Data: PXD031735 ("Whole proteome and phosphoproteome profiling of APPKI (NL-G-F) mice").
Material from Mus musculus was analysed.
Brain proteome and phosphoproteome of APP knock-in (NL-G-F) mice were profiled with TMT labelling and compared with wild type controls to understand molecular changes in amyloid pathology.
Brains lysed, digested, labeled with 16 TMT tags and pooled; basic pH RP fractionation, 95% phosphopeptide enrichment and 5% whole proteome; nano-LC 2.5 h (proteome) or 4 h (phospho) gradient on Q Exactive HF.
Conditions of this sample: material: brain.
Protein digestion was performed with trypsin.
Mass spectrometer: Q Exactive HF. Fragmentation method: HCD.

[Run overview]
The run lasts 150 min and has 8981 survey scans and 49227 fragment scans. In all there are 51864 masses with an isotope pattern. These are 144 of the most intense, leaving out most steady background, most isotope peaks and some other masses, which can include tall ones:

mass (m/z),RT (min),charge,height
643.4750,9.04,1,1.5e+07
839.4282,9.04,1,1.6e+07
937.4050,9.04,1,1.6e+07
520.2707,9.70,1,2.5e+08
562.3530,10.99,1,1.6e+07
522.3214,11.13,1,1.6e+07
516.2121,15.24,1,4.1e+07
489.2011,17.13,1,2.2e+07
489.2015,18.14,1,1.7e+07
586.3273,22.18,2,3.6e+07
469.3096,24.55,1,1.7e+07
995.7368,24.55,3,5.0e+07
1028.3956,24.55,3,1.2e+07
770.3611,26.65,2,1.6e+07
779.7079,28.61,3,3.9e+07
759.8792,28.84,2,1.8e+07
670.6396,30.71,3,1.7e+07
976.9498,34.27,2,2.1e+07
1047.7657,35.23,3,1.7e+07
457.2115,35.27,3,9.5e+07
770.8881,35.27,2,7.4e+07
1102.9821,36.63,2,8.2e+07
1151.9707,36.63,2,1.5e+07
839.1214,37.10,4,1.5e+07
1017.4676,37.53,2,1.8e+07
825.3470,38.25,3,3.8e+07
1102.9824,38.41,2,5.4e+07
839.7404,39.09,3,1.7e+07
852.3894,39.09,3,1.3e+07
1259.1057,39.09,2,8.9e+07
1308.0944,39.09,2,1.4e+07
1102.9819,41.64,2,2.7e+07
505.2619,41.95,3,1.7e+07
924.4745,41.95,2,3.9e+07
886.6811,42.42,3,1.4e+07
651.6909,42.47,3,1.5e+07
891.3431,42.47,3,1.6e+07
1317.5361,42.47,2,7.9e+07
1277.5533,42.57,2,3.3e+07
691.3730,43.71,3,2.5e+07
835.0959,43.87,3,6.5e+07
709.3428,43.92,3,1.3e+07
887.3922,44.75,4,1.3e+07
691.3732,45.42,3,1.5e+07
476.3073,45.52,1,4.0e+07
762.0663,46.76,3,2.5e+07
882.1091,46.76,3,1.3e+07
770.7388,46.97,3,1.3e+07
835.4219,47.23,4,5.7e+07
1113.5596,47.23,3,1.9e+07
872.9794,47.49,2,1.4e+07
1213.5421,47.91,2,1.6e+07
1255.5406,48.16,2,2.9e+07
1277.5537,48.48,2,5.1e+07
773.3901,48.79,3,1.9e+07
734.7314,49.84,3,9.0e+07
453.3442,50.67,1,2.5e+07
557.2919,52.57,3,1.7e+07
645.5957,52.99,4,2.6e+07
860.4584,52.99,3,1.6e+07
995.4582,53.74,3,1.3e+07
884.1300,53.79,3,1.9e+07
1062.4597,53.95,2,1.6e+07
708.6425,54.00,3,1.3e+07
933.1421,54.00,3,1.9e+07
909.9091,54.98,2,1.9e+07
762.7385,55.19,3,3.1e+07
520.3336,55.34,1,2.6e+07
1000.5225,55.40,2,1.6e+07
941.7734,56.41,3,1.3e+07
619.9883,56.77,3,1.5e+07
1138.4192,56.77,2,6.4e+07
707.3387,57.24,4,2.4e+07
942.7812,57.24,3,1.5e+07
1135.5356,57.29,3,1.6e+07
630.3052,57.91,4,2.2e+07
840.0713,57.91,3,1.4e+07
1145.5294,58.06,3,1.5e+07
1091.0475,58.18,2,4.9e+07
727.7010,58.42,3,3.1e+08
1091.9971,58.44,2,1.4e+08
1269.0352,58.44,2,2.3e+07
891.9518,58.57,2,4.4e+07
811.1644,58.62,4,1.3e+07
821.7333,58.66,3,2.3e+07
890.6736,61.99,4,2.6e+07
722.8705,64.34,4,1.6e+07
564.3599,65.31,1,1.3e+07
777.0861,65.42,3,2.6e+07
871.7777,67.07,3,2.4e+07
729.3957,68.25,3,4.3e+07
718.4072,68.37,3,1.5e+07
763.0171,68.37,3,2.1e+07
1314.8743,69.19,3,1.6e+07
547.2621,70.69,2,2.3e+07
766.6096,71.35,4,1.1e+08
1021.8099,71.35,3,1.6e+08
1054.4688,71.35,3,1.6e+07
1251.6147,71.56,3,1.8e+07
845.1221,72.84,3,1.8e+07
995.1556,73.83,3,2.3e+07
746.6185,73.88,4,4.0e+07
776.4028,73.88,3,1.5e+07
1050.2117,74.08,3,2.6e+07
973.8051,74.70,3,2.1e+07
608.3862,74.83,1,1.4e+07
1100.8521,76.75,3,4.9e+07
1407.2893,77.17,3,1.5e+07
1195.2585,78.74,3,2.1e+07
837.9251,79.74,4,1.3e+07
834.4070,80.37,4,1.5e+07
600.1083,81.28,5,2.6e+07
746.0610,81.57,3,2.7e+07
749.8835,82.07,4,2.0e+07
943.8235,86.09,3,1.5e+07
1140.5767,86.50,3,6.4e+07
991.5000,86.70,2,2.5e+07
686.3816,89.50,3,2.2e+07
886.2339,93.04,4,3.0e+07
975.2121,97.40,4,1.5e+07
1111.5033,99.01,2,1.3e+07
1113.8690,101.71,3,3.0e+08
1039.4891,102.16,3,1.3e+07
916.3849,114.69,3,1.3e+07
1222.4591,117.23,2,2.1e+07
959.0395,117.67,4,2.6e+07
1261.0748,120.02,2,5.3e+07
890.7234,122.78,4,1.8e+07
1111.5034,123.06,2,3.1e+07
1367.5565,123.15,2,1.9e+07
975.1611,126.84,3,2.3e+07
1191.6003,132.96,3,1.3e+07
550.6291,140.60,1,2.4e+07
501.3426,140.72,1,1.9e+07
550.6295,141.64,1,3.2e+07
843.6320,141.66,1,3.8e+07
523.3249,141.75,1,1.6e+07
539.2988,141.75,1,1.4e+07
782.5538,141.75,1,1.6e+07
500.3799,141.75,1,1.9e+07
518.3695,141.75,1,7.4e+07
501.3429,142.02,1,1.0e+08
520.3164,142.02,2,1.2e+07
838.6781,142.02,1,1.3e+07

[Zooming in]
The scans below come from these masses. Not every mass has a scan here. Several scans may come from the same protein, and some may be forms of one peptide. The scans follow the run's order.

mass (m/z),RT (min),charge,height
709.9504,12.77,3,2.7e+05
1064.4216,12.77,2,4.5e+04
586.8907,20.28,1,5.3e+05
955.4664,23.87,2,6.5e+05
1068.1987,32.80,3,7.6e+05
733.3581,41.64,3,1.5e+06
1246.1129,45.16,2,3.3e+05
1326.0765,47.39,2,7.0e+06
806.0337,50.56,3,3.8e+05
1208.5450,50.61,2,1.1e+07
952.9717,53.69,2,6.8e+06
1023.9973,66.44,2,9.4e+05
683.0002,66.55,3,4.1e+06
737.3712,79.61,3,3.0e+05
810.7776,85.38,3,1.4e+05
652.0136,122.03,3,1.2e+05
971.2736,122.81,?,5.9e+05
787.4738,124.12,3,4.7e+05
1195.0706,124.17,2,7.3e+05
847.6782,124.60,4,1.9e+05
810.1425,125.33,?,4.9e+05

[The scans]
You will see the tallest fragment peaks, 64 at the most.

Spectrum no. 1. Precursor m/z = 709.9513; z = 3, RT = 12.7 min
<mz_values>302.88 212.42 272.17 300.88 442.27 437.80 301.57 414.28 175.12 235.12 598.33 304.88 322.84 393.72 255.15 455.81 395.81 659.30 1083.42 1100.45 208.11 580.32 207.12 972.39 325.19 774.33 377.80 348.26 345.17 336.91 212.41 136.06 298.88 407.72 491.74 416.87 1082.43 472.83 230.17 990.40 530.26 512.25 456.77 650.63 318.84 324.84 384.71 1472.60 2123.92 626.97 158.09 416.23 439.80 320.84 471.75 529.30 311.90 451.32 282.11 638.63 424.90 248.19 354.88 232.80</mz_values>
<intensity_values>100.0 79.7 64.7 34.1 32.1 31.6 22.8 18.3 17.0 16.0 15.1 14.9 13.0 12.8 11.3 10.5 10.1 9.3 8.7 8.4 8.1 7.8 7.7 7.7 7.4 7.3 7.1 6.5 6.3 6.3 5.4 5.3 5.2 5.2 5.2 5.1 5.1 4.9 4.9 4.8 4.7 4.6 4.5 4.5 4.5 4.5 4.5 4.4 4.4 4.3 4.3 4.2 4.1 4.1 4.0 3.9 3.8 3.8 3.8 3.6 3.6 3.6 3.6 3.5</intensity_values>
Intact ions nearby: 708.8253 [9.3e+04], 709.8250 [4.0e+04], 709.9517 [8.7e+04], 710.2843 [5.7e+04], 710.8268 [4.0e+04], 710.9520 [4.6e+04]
Proposed sequence: [TMTpro]-HSS[Phospho]PHQS[Phospho]EDEEEPR
Posterior probability: 95%
From: Glycogen [starch] synthase, muscle (Gys1, Q9Z1E4)
What each peak is: y1-NH3 = 158.09, y1 = 175.12, y2-NH3 = 255.15, y2 = 272.17, a1 = 414.28, b1 = 442.27, y4-H2O = 512.25, b2 = 529.30, y4 = 530.26, b3-H3PO4 = 598.33, y5 = 659.30, y6 = 774.33, y8-H3PO4 = 972.39, y9-H3PO4 = 1100.45

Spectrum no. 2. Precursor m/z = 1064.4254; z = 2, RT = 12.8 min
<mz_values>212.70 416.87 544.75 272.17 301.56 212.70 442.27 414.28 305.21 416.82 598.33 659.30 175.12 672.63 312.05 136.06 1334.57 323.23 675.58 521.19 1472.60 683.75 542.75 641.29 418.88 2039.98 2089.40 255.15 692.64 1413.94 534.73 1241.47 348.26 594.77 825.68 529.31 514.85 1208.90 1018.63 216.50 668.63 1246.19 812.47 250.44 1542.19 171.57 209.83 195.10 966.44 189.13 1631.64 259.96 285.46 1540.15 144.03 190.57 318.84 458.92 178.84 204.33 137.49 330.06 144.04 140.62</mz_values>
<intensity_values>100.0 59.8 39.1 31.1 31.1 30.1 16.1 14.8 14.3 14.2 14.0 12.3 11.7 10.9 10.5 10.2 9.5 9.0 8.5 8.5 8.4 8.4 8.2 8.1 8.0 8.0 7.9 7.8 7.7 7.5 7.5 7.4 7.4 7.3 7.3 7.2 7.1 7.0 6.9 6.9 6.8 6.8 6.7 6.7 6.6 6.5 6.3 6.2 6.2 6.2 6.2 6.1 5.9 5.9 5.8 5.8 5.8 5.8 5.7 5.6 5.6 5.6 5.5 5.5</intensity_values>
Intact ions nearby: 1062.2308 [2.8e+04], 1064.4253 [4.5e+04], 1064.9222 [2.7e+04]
Same neutral mass as scan 1, at another charge and at about the same time. The peaks in common include that scan's b1, b2, y1, y2 and y5.
Proposed sequence: [TMTpro]-HSS[Phospho]PHQS[Phospho]EDEEEPR
Posterior probability: 90%
From: Glycogen [starch] synthase, muscle (Gys1, Q9Z1E4)
What each peak is: y1 = 175.12, y2-NH3 = 255.15, y2 = 272.17, intact tag = 305.21, a1 = 414.28, b1 = 442.27, b2 = 529.31, b3-H3PO4 = 598.33, y5-H2O = 641.29, y5 = 659.30, y11-H3PO4 = 1334.57

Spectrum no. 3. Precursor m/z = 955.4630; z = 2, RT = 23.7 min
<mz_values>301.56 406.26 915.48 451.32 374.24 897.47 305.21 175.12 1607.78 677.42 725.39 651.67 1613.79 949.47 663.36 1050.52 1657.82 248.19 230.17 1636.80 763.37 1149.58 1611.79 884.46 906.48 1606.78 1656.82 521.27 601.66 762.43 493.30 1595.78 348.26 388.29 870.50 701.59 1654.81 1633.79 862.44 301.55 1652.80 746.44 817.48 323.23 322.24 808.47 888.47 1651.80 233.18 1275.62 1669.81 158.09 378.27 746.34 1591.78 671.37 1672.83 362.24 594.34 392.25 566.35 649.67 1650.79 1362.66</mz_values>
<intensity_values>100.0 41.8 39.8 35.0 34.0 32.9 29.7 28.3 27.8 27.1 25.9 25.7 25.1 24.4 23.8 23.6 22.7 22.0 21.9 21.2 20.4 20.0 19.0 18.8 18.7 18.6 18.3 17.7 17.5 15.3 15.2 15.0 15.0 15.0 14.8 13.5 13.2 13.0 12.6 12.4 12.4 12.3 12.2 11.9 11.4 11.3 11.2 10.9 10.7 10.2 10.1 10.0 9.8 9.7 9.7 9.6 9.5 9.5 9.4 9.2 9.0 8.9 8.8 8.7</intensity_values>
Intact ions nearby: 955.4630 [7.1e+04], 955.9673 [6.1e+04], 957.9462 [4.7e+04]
Proposed sequence: [TMTpro]-TSTS[Phospho]VTSVNQASTSR
Posterior probability: 98%
From: Gamma-aminobutyric acid type B receptor subunit 2 (Gabbr2, Q80T41)
What each peak is: y1-NH3 = 158.09, y1 = 175.12, intact tag = 305.21, a1 = 378.27, b1 = 406.26, b2 = 493.30, y5 = 521.27, a3 = 566.35, b3 = 594.34, b4-H3PO4 = 663.36, y7-NH3 = 746.34, b5-H3PO4 = 762.43, y7 = 763.37, y8 = 862.44, precursor-H3PO4++ = 906.48, y9 = 949.47, y10 = 1050.52, y11 = 1149.58

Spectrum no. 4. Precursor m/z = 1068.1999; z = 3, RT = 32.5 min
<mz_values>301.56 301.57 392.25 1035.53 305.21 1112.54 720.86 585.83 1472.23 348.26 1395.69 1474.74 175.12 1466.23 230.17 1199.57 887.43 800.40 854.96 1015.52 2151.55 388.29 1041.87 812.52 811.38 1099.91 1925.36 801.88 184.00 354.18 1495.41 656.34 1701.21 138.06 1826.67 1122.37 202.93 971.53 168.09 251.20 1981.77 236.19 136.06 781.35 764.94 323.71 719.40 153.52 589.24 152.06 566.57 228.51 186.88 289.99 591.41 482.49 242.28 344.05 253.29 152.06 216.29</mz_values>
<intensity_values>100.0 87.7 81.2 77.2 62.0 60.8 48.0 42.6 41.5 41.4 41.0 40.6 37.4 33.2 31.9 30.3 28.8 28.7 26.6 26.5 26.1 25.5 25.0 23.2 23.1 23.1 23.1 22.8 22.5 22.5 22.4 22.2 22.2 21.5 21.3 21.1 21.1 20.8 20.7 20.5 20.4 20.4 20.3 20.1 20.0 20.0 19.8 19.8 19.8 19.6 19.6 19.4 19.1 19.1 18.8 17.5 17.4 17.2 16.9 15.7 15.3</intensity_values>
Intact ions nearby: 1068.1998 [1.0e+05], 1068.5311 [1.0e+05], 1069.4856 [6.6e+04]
Proposed sequence: [TMTpro]-SPSQQRLS[Phospho]PQGQQPVSPQSGSPQQQR picked at isotope +1
Posterior probability: 85%
From: Synapsin-3 (Syn3, Q8JZP2)
What each peak is: y1 = 175.12, intact tag = 305.21, QQP internal = 354.18, b1 = 392.25, b8-H3PO4++ = 585.83, y5 = 656.34, y7 = 800.40, b13-H3PO4++ = 854.96, y8 = 887.43, b6-NH3 = 971.53, y10 = 1112.54, y11 = 1199.57, y13 = 1395.69

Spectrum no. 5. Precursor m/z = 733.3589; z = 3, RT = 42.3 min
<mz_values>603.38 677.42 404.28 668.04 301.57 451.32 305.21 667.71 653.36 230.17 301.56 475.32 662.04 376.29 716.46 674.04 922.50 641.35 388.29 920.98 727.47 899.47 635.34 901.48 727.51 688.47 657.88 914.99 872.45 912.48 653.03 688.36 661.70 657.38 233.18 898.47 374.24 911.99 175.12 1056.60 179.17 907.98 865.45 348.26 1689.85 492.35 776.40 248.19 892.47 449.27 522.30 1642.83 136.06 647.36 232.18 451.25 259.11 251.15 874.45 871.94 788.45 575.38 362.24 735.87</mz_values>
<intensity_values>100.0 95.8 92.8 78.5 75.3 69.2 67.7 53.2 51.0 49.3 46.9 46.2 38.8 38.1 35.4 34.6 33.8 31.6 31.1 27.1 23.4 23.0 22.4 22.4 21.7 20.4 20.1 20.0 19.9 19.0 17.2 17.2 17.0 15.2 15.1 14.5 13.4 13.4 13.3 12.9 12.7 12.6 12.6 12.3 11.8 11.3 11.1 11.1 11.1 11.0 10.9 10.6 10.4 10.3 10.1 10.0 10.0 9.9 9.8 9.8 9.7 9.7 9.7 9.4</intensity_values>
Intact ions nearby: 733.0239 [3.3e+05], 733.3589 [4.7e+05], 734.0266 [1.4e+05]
Proposed sequence: [TMTpro]-GST[Phospho]SS[Phospho]TRLHEPEK[TMTpro] picked at isotope +1
Posterior probability: 30%
Close rivals: [TMTpro]-GST[Phospho]S[Phospho]STRLHEPEK[TMTpro] picked at isotope +1 15%; [TMTpro]-GSTS[Phospho]S[Phospho]TRLHEPEK[TMTpro] picked at isotope +1 15%
From: Tyrosine-protein phosphatase non-receptor type substrate 1 (Sirpa, P97797), if the peptide is right
What each peak is under the best match: intact tag = 305.21, b1 = 362.24, b2 = 449.27, y1 = 451.32, y8++ = 657.38, y8++ 13C = 657.88, y3 = 677.42, y4-H2O = 788.45, y6 = 1056.60

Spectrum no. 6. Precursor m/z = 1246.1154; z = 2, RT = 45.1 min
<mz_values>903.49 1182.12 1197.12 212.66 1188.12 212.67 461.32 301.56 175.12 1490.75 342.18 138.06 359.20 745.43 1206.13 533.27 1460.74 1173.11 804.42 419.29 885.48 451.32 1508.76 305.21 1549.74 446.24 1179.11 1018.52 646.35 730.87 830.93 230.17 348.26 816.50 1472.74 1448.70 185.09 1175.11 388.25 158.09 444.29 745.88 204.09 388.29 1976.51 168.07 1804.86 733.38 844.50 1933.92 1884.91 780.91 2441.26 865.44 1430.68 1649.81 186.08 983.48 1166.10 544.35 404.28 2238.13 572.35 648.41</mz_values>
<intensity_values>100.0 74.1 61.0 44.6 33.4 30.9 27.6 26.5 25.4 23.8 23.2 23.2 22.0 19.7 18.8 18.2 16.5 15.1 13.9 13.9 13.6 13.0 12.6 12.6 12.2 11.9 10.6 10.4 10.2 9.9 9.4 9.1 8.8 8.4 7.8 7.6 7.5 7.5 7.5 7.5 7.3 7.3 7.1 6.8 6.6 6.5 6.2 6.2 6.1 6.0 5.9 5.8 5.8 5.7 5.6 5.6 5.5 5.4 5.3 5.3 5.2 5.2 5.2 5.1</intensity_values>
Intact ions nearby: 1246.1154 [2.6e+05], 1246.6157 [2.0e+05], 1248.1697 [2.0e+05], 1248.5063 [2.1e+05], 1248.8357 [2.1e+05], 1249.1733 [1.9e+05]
Proposed sequence: [TMTpro]-RQSS[Phospho]VTSQSQDVASLSSPSR
Posterior probability: 55%
Close rivals: [TMTpro]-RQS[Phospho]SVTSQSQDVASLSSPSR 45%
From: Calcium-transporting ATPase (Atp2b2, S4R1C4)
What each peak is under the best match: y1-NH3 = 158.09, y1 = 175.12, SP internal = 185.09, intact tag = 305.21, y3-NH3 = 342.18, y3 = 359.20, y4 = 446.24, b1 = 461.32, y5 = 533.27, b2-NH3 = 572.35, y6 = 646.35, a3 = 648.41, y7 = 733.38, b4-H3PO4 = 745.43, b11-H3PO4++ = 745.88, y8 = 804.42, b13-H3PO4++ = 830.93, b5-H3PO4 = 844.50, y9-H2O = 885.48, y9 = 903.49, y10 = 1018.52, precursor-H3PO4++ = 1197.12, y14-H2O = 1430.68, y14 = 1448.70, b11-H3PO4 = 1490.75, y15 = 1549.74, y18-H3PO4 = 1804.86

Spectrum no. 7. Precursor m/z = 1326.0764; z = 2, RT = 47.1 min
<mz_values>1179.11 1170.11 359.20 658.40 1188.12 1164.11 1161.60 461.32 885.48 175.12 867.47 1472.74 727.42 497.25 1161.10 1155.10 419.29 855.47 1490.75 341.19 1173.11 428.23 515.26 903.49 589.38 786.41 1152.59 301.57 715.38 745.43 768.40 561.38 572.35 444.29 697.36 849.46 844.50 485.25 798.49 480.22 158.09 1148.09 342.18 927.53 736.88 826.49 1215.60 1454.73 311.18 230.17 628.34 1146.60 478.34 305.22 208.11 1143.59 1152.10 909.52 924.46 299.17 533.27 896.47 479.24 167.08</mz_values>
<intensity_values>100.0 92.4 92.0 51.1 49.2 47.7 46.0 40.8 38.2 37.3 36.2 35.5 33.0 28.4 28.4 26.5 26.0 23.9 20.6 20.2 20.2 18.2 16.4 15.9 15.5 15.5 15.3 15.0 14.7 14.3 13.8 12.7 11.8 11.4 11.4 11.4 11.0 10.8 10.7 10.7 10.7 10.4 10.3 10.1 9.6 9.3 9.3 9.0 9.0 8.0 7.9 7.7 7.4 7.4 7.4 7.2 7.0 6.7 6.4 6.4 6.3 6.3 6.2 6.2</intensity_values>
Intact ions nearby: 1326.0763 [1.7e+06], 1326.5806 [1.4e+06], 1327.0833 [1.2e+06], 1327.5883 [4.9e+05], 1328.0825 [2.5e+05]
Proposed sequence: [TMTpro]-RQS[Phospho]SVTS[Phospho]QSQDVASLSS[Phospho]PSR
Posterior probability: 35%
Close rivals: [TMTpro]-RQSS[Phospho]VTS[Phospho]QSQDVASLSS[Phospho]PSR 20%; [TMTpro]-RQS[Phospho]SVT[Phospho]SQSQDVASLSS[Phospho]PSR 20%; [TMTpro]-RQSS[Phospho]VT[Phospho]SQSQDVASLSS[Phospho]PSR 10%
From: Calcium-transporting ATPase (Atp2b2, S4R1C4), if the peptide is right
What each peak is under the best match: y1-NH3 = 158.09, y1 = 175.12, intact tag = 305.22, y3-H2O = 341.19, y3-NH3 = 342.18, y3 = 359.20, y4-H3PO4 = 428.23, b1 = 461.32, y5-H3PO4 = 515.26, a2 = 561.38, b2-NH3 = 572.35, b2 = 589.38, y6-H3PO4 = 628.34, b3-H3PO4 = 658.40, y7-H3PO4 = 715.38, b4-H3PO4 = 745.43, y8-H3PO4 = 786.41, b5-H3PO4 = 844.50, y9-H3PO4 = 885.48, b5-H2O = 924.46, y12-H3PO4 = 1215.60

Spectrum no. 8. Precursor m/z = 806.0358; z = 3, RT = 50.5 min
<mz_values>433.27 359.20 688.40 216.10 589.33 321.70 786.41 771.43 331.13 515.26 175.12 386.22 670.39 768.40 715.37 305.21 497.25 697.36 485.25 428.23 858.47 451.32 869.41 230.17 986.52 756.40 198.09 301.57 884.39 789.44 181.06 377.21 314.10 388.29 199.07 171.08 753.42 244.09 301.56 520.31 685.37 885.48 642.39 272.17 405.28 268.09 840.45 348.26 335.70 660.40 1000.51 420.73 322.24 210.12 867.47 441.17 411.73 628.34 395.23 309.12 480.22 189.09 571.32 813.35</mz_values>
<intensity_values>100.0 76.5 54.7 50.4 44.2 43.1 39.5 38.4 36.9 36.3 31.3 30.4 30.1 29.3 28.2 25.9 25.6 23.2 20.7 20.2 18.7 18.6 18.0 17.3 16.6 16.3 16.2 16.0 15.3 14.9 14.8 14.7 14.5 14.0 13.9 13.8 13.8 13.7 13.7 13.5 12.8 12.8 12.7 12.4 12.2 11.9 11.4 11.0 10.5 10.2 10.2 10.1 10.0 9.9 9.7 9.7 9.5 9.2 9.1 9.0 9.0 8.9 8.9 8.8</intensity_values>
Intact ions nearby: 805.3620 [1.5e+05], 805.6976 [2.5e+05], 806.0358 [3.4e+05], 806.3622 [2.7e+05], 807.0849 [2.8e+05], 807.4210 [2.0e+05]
Proposed sequence: [TMTpro]-QSS[Phospho]VTSQSQDVASLSS[Phospho]PSR picked at isotope +1
Posterior probability: 95%
From: Calcium-transporting ATPase (Atp2b2, S4R1C4)
What each peak is: TS-H2O internal = 171.08, y1 = 175.12, TS internal = 189.09, SQ-H2O internal = 198.09, SQ internal = 216.10, QD internal = 244.09, intact tag = 305.21, SQD internal = 331.13, y3 = 359.20, a1 = 405.28, y4-H3PO4 = 428.23, b1 = 433.27, y5-H3PO4 = 515.26, b2 = 520.31, b3-H3PO4 = 589.33, y6-H3PO4 = 628.34, b4-H3PO4 = 688.40, y7-H3PO4 = 715.37, y8-H3PO4 = 786.41, b5-H3PO4 = 789.44, y7 = 813.35, b5-H2O = 869.41, y8 = 884.39, y9-H3PO4 = 885.48, y10-H3PO4 = 1000.51

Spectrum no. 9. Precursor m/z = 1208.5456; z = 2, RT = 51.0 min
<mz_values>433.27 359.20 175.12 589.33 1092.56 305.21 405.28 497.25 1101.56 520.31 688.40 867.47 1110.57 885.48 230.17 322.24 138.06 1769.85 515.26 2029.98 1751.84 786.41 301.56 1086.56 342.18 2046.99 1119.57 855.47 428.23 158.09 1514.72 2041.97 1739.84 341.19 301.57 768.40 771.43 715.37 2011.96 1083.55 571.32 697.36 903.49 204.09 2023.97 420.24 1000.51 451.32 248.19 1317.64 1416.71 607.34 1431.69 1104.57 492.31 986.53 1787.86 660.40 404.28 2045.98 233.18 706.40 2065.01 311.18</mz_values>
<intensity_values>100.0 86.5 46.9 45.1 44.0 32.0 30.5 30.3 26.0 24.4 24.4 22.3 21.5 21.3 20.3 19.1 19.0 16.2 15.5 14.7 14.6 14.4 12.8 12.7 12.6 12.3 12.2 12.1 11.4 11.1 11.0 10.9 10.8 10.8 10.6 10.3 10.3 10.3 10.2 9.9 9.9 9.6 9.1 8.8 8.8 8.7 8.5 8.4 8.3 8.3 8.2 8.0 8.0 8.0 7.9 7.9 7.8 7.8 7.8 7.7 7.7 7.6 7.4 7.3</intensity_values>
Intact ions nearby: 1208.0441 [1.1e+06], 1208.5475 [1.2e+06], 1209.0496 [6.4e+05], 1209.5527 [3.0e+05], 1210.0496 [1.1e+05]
Proposed sequence: [TMTpro]-QSSVT[Phospho]SQSQDVASLSS[Phospho]PSR picked at isotope +1
Posterior probability: 40%
Close rivals: [TMTpro]-QSSVTS[Phospho]QSQDVASLSS[Phospho]PSR picked at isotope +1 35%; [TMTpro]-QSSVTSQS[Phospho]QDVASLSS[Phospho]PSR picked at isotope +1 15%
From: Calcium-transporting ATPase (Atp2b2, S4R1C4)
What each peak is under the best match: y1-NH3 = 158.09, y1 = 175.12, intact tag = 305.21, y3-H2O = 341.19, y3-NH3 = 342.18, y3 = 359.20, a1 = 405.28, y4-H3PO4 = 428.23, b1 = 433.27, a2 = 492.31, y5-H3PO4 = 515.26, b2 = 520.31, b3-H2O = 589.33, b3 = 607.34, b4-H2O = 688.40, b4 = 706.40, y7-H3PO4 = 715.37, y8-H3PO4 = 786.41, y9-H3PO4 = 885.48, y10-H3PO4 = 1000.51

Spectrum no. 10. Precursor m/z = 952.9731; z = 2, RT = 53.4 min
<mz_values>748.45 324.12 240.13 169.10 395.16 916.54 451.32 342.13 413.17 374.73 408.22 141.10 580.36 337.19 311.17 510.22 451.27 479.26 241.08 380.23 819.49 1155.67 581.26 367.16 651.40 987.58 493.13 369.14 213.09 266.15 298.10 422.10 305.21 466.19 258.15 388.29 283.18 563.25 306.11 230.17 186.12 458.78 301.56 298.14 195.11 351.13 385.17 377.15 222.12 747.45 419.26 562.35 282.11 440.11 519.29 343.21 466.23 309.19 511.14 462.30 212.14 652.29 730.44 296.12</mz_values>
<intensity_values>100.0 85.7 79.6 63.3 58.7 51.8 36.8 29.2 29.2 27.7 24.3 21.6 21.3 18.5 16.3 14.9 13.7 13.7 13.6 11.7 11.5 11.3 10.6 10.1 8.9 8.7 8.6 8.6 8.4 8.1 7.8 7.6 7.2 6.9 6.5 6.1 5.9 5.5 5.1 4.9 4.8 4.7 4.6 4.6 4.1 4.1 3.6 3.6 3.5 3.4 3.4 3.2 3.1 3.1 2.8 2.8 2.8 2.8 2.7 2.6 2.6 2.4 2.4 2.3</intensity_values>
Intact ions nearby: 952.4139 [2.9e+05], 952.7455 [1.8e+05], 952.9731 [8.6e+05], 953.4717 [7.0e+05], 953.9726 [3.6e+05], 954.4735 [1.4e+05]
Proposed sequence: [Acetyl]-S[Phospho]ETAPAAPAAPAPAEK[TMTpro]
Posterior probability: 90%
Close rivals: [Acetyl]-SET[Phospho]APAAPAAPAPAEK[TMTpro] 5%
From: Histone H1.4 (H1-4, P43274)
What each peak is under the best match: APA internal = 240.13, b2-H3PO4 = 241.08, PAP internal = 266.15, PAE internal = 298.14, intact tag = 305.21, APAA internal = 311.17, PAAP internal = 337.19, b3-H3PO4 = 342.13, PAAPA internal = 408.22, b4-H3PO4 = 413.17, b3-H2O = 422.10, b3 = 440.11, y1 = 451.32, PAPAE internal = 466.23, PAAPAA internal = 479.26, b4-H2O = 493.13, b5-H3PO4 = 510.22, b4 = 511.14, y2-H2O = 562.35, y2 = 580.36, b6-H3PO4 = 581.26, y3 = 651.40, b7-H3PO4 = 652.29, y4-H2O = 730.44, y4 = 748.45, y5 = 819.49, y6 = 916.54, y7 = 987.58, y9 = 1155.67

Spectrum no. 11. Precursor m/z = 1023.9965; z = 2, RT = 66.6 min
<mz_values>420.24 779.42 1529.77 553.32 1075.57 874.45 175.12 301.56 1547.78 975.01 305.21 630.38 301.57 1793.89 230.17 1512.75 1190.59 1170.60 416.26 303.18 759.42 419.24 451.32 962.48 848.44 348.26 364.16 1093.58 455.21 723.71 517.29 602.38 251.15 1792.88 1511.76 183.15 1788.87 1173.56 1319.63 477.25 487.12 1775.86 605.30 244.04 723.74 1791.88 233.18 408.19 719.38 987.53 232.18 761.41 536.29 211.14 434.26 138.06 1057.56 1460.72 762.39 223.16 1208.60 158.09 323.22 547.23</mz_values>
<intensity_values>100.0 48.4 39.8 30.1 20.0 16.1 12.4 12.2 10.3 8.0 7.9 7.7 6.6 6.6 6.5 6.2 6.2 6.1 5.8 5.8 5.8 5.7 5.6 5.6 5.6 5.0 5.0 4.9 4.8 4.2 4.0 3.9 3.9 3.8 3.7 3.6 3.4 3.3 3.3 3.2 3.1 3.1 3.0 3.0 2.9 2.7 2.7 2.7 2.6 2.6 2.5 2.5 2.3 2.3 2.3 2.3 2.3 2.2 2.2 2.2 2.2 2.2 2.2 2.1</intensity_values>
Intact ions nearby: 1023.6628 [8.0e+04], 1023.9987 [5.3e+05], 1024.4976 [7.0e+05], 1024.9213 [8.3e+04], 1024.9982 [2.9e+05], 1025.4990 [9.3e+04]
Proposed sequence: [TMTpro]-DPIEDINS[Phospho]PEHIQR
Posterior probability: 99%
From: Gamma-aminobutyric acid type B receptor subunit 2 (Gabbr2, Q80T41)
What each peak is: y1-NH3 = 158.09, y1 = 175.12, PI-CO internal = 183.15, PI internal = 211.14, HI-CO internal = 223.16, HI internal = 251.15, y2 = 303.18, intact tag = 305.21, PEH internal = 364.16, y3 = 416.26, b1 = 420.24, PIED internal = 455.21, PEHI internal = 477.25, b2 = 517.29, y4-NH3 = 536.29, y4 = 553.32, a3 = 602.38, PEHIQ internal = 605.30, b3 = 630.38, b4 = 759.42, y6-H2O = 761.41, y6-NH3 = 762.39, y6 = 779.42, y7-H3PO4 = 848.44, b5 = 874.45, y8-H3PO4 = 962.48, precursor-H3PO4++ = 975.01, b6 = 987.53, y9-H3PO4 = 1075.57, b8-H3PO4 = 1170.60, y10-H3PO4 = 1190.59, y11-H3PO4 = 1319.63, y13-H3PO4 = 1529.77

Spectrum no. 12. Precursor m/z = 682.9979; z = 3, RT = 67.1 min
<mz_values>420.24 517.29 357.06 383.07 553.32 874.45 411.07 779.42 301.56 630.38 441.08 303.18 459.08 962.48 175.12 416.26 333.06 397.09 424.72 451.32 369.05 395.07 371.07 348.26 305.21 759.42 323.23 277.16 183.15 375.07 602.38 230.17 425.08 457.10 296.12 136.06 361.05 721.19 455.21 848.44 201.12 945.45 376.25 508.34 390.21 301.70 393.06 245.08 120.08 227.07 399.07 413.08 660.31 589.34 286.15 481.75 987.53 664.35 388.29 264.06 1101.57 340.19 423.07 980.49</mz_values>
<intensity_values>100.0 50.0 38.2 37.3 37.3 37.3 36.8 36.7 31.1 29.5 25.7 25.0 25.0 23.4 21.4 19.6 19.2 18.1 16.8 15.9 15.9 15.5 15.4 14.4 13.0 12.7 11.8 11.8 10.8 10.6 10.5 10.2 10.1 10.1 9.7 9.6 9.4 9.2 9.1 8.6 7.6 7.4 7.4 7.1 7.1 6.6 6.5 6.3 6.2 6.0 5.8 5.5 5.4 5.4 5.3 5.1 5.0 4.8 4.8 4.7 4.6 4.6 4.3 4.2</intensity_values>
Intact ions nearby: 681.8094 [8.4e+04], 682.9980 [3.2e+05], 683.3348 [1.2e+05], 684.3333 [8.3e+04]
The same neutral mass as scan 11, at another charge and at about the same time. Shared peaks include that scan's b4, b5, b6, y1, y2, y3, y4 and y6.
Proposed sequence: [TMTpro]-DPIEDINS[Phospho]PEHIQR
Posterior probability: 99%
From: Gamma-aminobutyric acid type B receptor subunit 2 (Gabbr2, Q80T41)
What each peak is: y1 = 175.12, ED-H2O internal = 227.07, ED internal = 245.08, y4++ = 277.16, y2-NH3 = 286.15, y2 = 303.18, intact tag = 305.21, PIE internal = 340.19, y6++ = 390.21, y3 = 416.26, b1 = 420.24, y7-H3PO4++ = 424.72, PIED internal = 455.21, y8-H3PO4++ = 481.75, b2 = 517.29, y4 = 553.32, a3 = 602.38, b3 = 630.38, y5-H2O = 664.35, b4 = 759.42, y6 = 779.42, y7-H3PO4 = 848.44, b5 = 874.45, y8-H3PO4 = 962.48, b6 = 987.53, b7 = 1101.57

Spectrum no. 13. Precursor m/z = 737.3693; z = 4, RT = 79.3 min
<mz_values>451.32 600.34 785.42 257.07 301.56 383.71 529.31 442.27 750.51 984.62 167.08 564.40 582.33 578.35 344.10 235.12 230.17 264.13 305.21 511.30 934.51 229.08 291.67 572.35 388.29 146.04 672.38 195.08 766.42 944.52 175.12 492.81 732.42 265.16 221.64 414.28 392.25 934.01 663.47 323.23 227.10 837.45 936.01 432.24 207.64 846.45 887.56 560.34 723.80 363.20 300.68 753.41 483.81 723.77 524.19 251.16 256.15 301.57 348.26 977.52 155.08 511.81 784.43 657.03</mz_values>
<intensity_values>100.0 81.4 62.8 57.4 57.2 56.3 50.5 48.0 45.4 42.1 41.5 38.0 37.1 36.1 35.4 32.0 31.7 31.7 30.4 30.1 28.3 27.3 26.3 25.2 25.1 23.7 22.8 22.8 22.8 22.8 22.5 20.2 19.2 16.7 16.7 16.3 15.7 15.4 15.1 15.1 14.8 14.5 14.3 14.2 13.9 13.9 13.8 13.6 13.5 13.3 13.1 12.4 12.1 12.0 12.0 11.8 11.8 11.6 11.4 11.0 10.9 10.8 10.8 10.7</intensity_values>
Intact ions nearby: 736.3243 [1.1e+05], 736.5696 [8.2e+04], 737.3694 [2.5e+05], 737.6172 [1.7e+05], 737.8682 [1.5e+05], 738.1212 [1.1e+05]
Proposed sequence: [TMTpro]-HSAPS[Phospho]PPVSVGS[Phospho]EEHPHSVLK[TMTpro]
Posterior probability: 85%
Close rivals: [TMTpro]-HSAPS[Phospho]PPVS[Phospho]VGSEEHPHSVLK[TMTpro] 15%
From: Purine-rich element-binding protein gamma (Purg, Q8R4E6)
What each peak is under the best match: b1++ = 221.64, HP internal = 235.12, b2-H2O++ = 256.15, b2++ = 265.16, b3-H2O++ = 291.67, b3++ = 300.68, intact tag = 305.21, b5-H3PO4++ = 383.71, a1 = 414.28, b6-H3PO4++ = 432.24, b1 = 442.27, y1 = 451.32, y6-H2O++ = 483.81, y6++ = 492.81, b2-H2O = 511.30, b2 = 529.31, y2 = 564.40, a3 = 572.35, b3-H2O = 582.33, b3 = 600.34, y3 = 663.47, y4 = 750.51, y11-H3PO4++ = 753.41, b5-H3PO4 = 766.42, y13-H3PO4++ = 846.45, y5 = 887.56, y15-H3PO4++ = 944.52, y6 = 984.62

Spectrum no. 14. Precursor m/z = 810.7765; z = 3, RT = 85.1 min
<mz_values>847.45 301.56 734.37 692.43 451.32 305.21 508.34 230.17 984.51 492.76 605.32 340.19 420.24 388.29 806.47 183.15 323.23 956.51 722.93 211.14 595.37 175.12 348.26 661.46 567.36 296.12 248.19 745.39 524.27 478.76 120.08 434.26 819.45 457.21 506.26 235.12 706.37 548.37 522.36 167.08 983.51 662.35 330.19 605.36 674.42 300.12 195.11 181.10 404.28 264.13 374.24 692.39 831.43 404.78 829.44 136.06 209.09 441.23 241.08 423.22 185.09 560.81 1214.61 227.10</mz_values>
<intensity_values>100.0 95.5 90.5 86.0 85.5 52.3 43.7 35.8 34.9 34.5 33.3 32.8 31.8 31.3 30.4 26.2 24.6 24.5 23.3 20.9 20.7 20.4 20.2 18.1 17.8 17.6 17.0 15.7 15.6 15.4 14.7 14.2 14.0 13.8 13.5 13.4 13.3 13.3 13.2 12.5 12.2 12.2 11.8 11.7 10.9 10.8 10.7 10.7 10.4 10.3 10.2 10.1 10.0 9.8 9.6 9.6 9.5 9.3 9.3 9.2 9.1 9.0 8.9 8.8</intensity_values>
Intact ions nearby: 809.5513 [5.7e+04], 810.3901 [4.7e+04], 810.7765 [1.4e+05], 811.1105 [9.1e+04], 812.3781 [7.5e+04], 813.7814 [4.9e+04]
Proposed sequence: [TMTpro]-DGQELHPLETTVNPSGK[TMTpro]
Posterior probability: 99%
From: Tyrosine-protein phosphatase non-receptor type substrate 1 (Sirpa, P97797)
What each peak is: PS-H2O internal = 167.08, PL-CO internal = 183.15, PS internal = 185.09, PL internal = 211.14, HP internal = 235.12, intact tag = 305.21, PLE internal = 340.19, b1 = 420.24, PLET internal = 441.23, y1 = 451.32, b6++ = 492.76, y2 = 508.34, y3 = 595.37, b3 = 605.32, b9++ = 662.35, y4-H2O = 674.42, y4 = 692.43, a4 = 706.37, b4 = 734.37, y5 = 806.47, a5 = 819.45, b5-H2O = 829.44, b5 = 847.45, a6 = 956.51, b6 = 984.51

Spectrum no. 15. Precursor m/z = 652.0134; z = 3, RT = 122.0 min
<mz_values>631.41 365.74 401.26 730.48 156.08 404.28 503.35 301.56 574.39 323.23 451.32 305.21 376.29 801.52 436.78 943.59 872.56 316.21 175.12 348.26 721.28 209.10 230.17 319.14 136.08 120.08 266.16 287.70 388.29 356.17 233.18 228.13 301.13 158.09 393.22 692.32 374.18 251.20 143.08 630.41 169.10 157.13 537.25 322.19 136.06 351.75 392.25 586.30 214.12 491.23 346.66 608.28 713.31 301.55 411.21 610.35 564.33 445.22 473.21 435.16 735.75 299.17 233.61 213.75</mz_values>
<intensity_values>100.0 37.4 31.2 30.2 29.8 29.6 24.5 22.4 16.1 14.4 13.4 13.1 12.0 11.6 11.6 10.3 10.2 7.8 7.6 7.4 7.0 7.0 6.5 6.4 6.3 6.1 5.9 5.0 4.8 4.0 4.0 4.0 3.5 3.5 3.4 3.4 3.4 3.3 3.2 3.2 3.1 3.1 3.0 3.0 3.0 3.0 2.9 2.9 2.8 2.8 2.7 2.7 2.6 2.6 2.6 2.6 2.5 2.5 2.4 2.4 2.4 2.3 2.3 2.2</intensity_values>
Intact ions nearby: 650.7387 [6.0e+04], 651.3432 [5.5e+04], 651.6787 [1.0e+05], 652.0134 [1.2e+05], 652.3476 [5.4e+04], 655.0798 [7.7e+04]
Proposed sequence: no reliable match

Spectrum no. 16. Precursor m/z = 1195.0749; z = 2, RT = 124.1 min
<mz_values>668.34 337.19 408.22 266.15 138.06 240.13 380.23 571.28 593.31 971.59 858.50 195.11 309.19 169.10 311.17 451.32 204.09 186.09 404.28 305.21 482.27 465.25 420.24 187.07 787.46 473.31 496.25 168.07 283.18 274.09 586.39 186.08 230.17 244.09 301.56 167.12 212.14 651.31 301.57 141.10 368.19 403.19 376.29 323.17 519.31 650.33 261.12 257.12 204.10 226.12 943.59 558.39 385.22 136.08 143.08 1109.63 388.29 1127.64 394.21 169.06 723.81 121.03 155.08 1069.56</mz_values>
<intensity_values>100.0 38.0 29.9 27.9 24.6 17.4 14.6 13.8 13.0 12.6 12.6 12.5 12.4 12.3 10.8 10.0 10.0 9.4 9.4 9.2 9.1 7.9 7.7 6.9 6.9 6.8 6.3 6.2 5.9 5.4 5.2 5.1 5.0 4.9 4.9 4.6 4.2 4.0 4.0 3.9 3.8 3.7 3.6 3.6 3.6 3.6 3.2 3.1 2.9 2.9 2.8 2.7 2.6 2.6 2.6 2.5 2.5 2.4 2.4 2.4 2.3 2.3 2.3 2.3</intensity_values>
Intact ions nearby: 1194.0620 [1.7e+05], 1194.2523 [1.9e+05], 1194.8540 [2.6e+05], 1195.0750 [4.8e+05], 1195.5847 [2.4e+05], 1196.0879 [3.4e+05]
Proposed sequence: [TMTpro]-VS[Phospho]LSNALSS[Phospho]PTSLPPAAAGQG
Posterior probability: 50%
Close rivals: [TMTpro]-VS[Phospho]LSNALSSPTS[Phospho]LPPAAAGQG 30%; [TMTpro]-VS[Phospho]LSNALSSPT[Phospho]SLPPAAAGQG 10%; [TMTpro]-VS[Phospho]LSNALS[Phospho]SPTSLPPAAAGQG 5%
From: Calcium-transporting ATPase (Atp2b2, S4R1C4)
What each peak is under the best match: y2-H2O = 186.09, y2-NH3 = 187.07, y2 = 204.10, PAA internal = 240.13, y3-NH3 = 244.09, AGQ internal = 257.12, y3 = 261.12, PPA internal = 266.15, intact tag = 305.21, PAAA internal = 311.17, PPAA internal = 337.19, PAAAG internal = 368.19, a1 = 376.29, y5 = 403.19, b1 = 404.28, PPAAA internal = 408.22, PPAAAG internal = 465.25, b2-H3PO4 = 473.31, PAAAGQ internal = 496.25, b2 = 571.28, b3-H3PO4 = 586.39, y8-NH3 = 651.31, y8 = 668.34, b5-H3PO4 = 787.46, b6-H3PO4 = 858.50, b7-H3PO4 = 971.59, b7 = 1069.56

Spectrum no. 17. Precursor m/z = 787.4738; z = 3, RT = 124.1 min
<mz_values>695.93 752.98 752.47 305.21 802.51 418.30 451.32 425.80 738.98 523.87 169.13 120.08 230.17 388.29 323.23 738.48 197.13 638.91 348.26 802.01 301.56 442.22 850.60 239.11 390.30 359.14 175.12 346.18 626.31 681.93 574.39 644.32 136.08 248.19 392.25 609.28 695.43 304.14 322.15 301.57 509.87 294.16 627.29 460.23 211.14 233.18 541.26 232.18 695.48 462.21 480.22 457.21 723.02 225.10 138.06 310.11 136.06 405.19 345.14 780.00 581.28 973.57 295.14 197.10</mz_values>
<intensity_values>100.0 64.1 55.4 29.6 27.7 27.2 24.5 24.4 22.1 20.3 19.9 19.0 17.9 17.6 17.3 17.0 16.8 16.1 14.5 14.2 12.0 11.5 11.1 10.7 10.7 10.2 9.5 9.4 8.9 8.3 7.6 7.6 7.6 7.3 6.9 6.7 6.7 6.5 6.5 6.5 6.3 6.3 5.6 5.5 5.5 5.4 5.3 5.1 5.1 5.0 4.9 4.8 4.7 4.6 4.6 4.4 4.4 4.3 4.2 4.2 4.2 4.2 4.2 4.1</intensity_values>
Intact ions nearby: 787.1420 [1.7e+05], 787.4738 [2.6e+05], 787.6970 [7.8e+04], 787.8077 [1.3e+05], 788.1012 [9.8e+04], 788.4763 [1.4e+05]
Proposed sequence: [TMTpro]-IK[TMTpro]PVTENLVLPSHTGF
Posterior probability: 90%
From: Transcriptional regulator ATRX (Atrx, Q61687)
What each peak is: immonium F = 120.08, PSH-H2O internal = 304.14, intact tag = 305.21, PSH internal = 322.15, TEN internal = 345.14, a1 = 390.30, b1 = 418.30, b2++ = 425.80, PSHTG internal = 480.22, b4++ = 523.87, PVTEN internal = 541.26, b5++ = 574.39, y6-H2O = 627.29, b6++ = 638.91, b7++ = 695.93, b8++ = 752.47, b8++ 13C = 752.98, b9++ = 802.01, b2 = 850.60

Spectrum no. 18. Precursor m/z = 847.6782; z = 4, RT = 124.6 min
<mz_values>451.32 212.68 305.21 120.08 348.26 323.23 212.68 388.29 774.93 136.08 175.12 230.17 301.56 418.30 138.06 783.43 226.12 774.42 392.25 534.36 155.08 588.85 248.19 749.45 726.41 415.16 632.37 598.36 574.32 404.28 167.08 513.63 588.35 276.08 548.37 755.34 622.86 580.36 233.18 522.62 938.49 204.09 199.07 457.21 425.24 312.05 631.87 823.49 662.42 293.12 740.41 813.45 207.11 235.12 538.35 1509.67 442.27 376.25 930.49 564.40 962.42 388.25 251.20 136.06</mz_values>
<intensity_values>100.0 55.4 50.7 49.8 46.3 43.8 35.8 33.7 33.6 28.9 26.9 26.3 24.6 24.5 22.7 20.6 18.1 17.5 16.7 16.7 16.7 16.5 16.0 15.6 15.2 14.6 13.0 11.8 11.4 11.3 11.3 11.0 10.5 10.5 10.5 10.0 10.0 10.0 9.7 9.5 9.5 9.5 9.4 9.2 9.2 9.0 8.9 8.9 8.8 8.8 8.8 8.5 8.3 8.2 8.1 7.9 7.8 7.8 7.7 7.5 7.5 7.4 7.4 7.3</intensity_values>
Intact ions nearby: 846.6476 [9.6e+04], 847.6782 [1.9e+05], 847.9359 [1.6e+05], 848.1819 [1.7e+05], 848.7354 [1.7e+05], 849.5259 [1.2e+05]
Proposed sequence: [TMTpro]-RHPQPLAASFSS[Phospho]PGSSLFSSFSGAM[Oxidation]K[TMTpro] picked at isotope +2
Posterior probability: 65%
Close rivals: [TMTpro]-RHPQPLAASFS[Phospho]SPGSSLFSSFSGAM[Oxidation]K[TMTpro] picked at isotope +2 15%; [TMTpro]-RHPQPLAAS[Phospho]FSSPGSSLFSSFSGAM[Oxidation]K[TMTpro] picked at isotope +2 5%
From: Synapsin-3 (Syn3, Q8JZP2)
What each peak is under the best match: immonium F = 120.08, intact tag = 305.21, y1 = 451.32, y2-CH4SO = 534.36, b2-H2O = 580.36, b8++ = 588.35, b8++ 13C = 588.85, y2 = 598.36, b9-H2O++ = 622.86, b9++ = 631.87, b9++ 13C = 632.37, y4-CH4SO = 662.42, y4 = 726.41, y5-CH4SO = 749.45, b12-H3PO4++ = 783.43, y5 = 813.45, b4 = 823.49

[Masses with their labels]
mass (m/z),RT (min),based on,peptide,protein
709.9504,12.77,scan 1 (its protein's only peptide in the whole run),[TMTpro]-HSS[Phospho]PHQS[Phospho]EDEEEPR,Gys1 (rests on one peptide)
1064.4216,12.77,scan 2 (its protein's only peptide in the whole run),[TMTpro]-HSS[Phospho]PHQS[Phospho]EDEEEPR,Gys1 (rests on one peptide)
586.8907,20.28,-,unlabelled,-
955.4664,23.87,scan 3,[TMTpro]-TSTS[Phospho]VTSVNQASTSR,Gabbr2
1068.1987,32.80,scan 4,[TMTpro]-SPSQQRLS[Phospho]PQGQQPVSPQSGSPQQQR picked at isotope +1,Syn3
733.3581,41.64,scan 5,[TMTpro]-GST[Phospho]SS[Phospho]TRLHEPEK[TMTpro] picked at isotope +1 (only a guess),"Sirpa, if the peptide is right"
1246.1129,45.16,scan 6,[TMTpro]-RQSS[Phospho]VTSQSQDVASLSSPSR (site uncertain),Atp2b2
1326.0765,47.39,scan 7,[TMTpro]-RQS[Phospho]SVTS[Phospho]QSQDVASLSS[Phospho]PSR (only a guess),"Atp2b2, if the peptide is right"
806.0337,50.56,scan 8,[TMTpro]-QSS[Phospho]VTSQSQDVASLSS[Phospho]PSR picked at isotope +1,Atp2b2
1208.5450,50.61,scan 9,[TMTpro]-QSSVT[Phospho]SQSQDVASLSS[Phospho]PSR picked at isotope +1 (site uncertain),Atp2b2
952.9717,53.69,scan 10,[Acetyl]-S[Phospho]ETAPAAPAAPAPAEK[TMTpro] (site uncertain),H1-4
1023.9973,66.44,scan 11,[TMTpro]-DPIEDINS[Phospho]PEHIQR,Gabbr2
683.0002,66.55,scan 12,[TMTpro]-DPIEDINS[Phospho]PEHIQR,Gabbr2
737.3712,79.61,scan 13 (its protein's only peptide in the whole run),[TMTpro]-HSAPS[Phospho]PPVSVGS[Phospho]EEHPHSVLK[TMTpro] (site uncertain),Purg (rests on one peptide)
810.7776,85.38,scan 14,[TMTpro]-DGQELHPLETTVNPSGK[TMTpro],Sirpa
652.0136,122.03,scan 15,unlabelled,-
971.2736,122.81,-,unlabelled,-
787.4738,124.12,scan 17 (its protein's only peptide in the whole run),[TMTpro]-IK[TMTpro]PVTENLVLPSHTGF,Atrx (rests on one peptide)
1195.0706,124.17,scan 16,[TMTpro]-VS[Phospho]LSNALSS[Phospho]PTSLPPAAAGQG (site uncertain),Atp2b2
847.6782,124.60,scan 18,[TMTpro]-RHPQPLAASFSS[Phospho]PGSSLFSSFSGAM[Oxidation]K[TMTpro] picked at isotope +2 (site uncertain),Syn3
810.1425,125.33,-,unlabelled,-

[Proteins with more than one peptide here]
- Scans 3, 11 and 12: 2 peptides of Gamma-aminobutyric acid type B receptor subunit 2 (Gabbr2, Q80T41). These scans cover residues 772-786 and 876-889 of its 940 residues.
- Scans 4 and 18: 2 peptides of Synapsin-3 (Syn3, Q8JZP2). These scans cover residues 43-68 and 454-479 of its 579 residues.
- Scans 6, 8, 9 and 16: 3 peptides of Calcium-transporting ATPase (Atp2b2, S4R1C4). These scans cover residues 1114-1154 of its 1154 residues. Scan 7 may belong here too.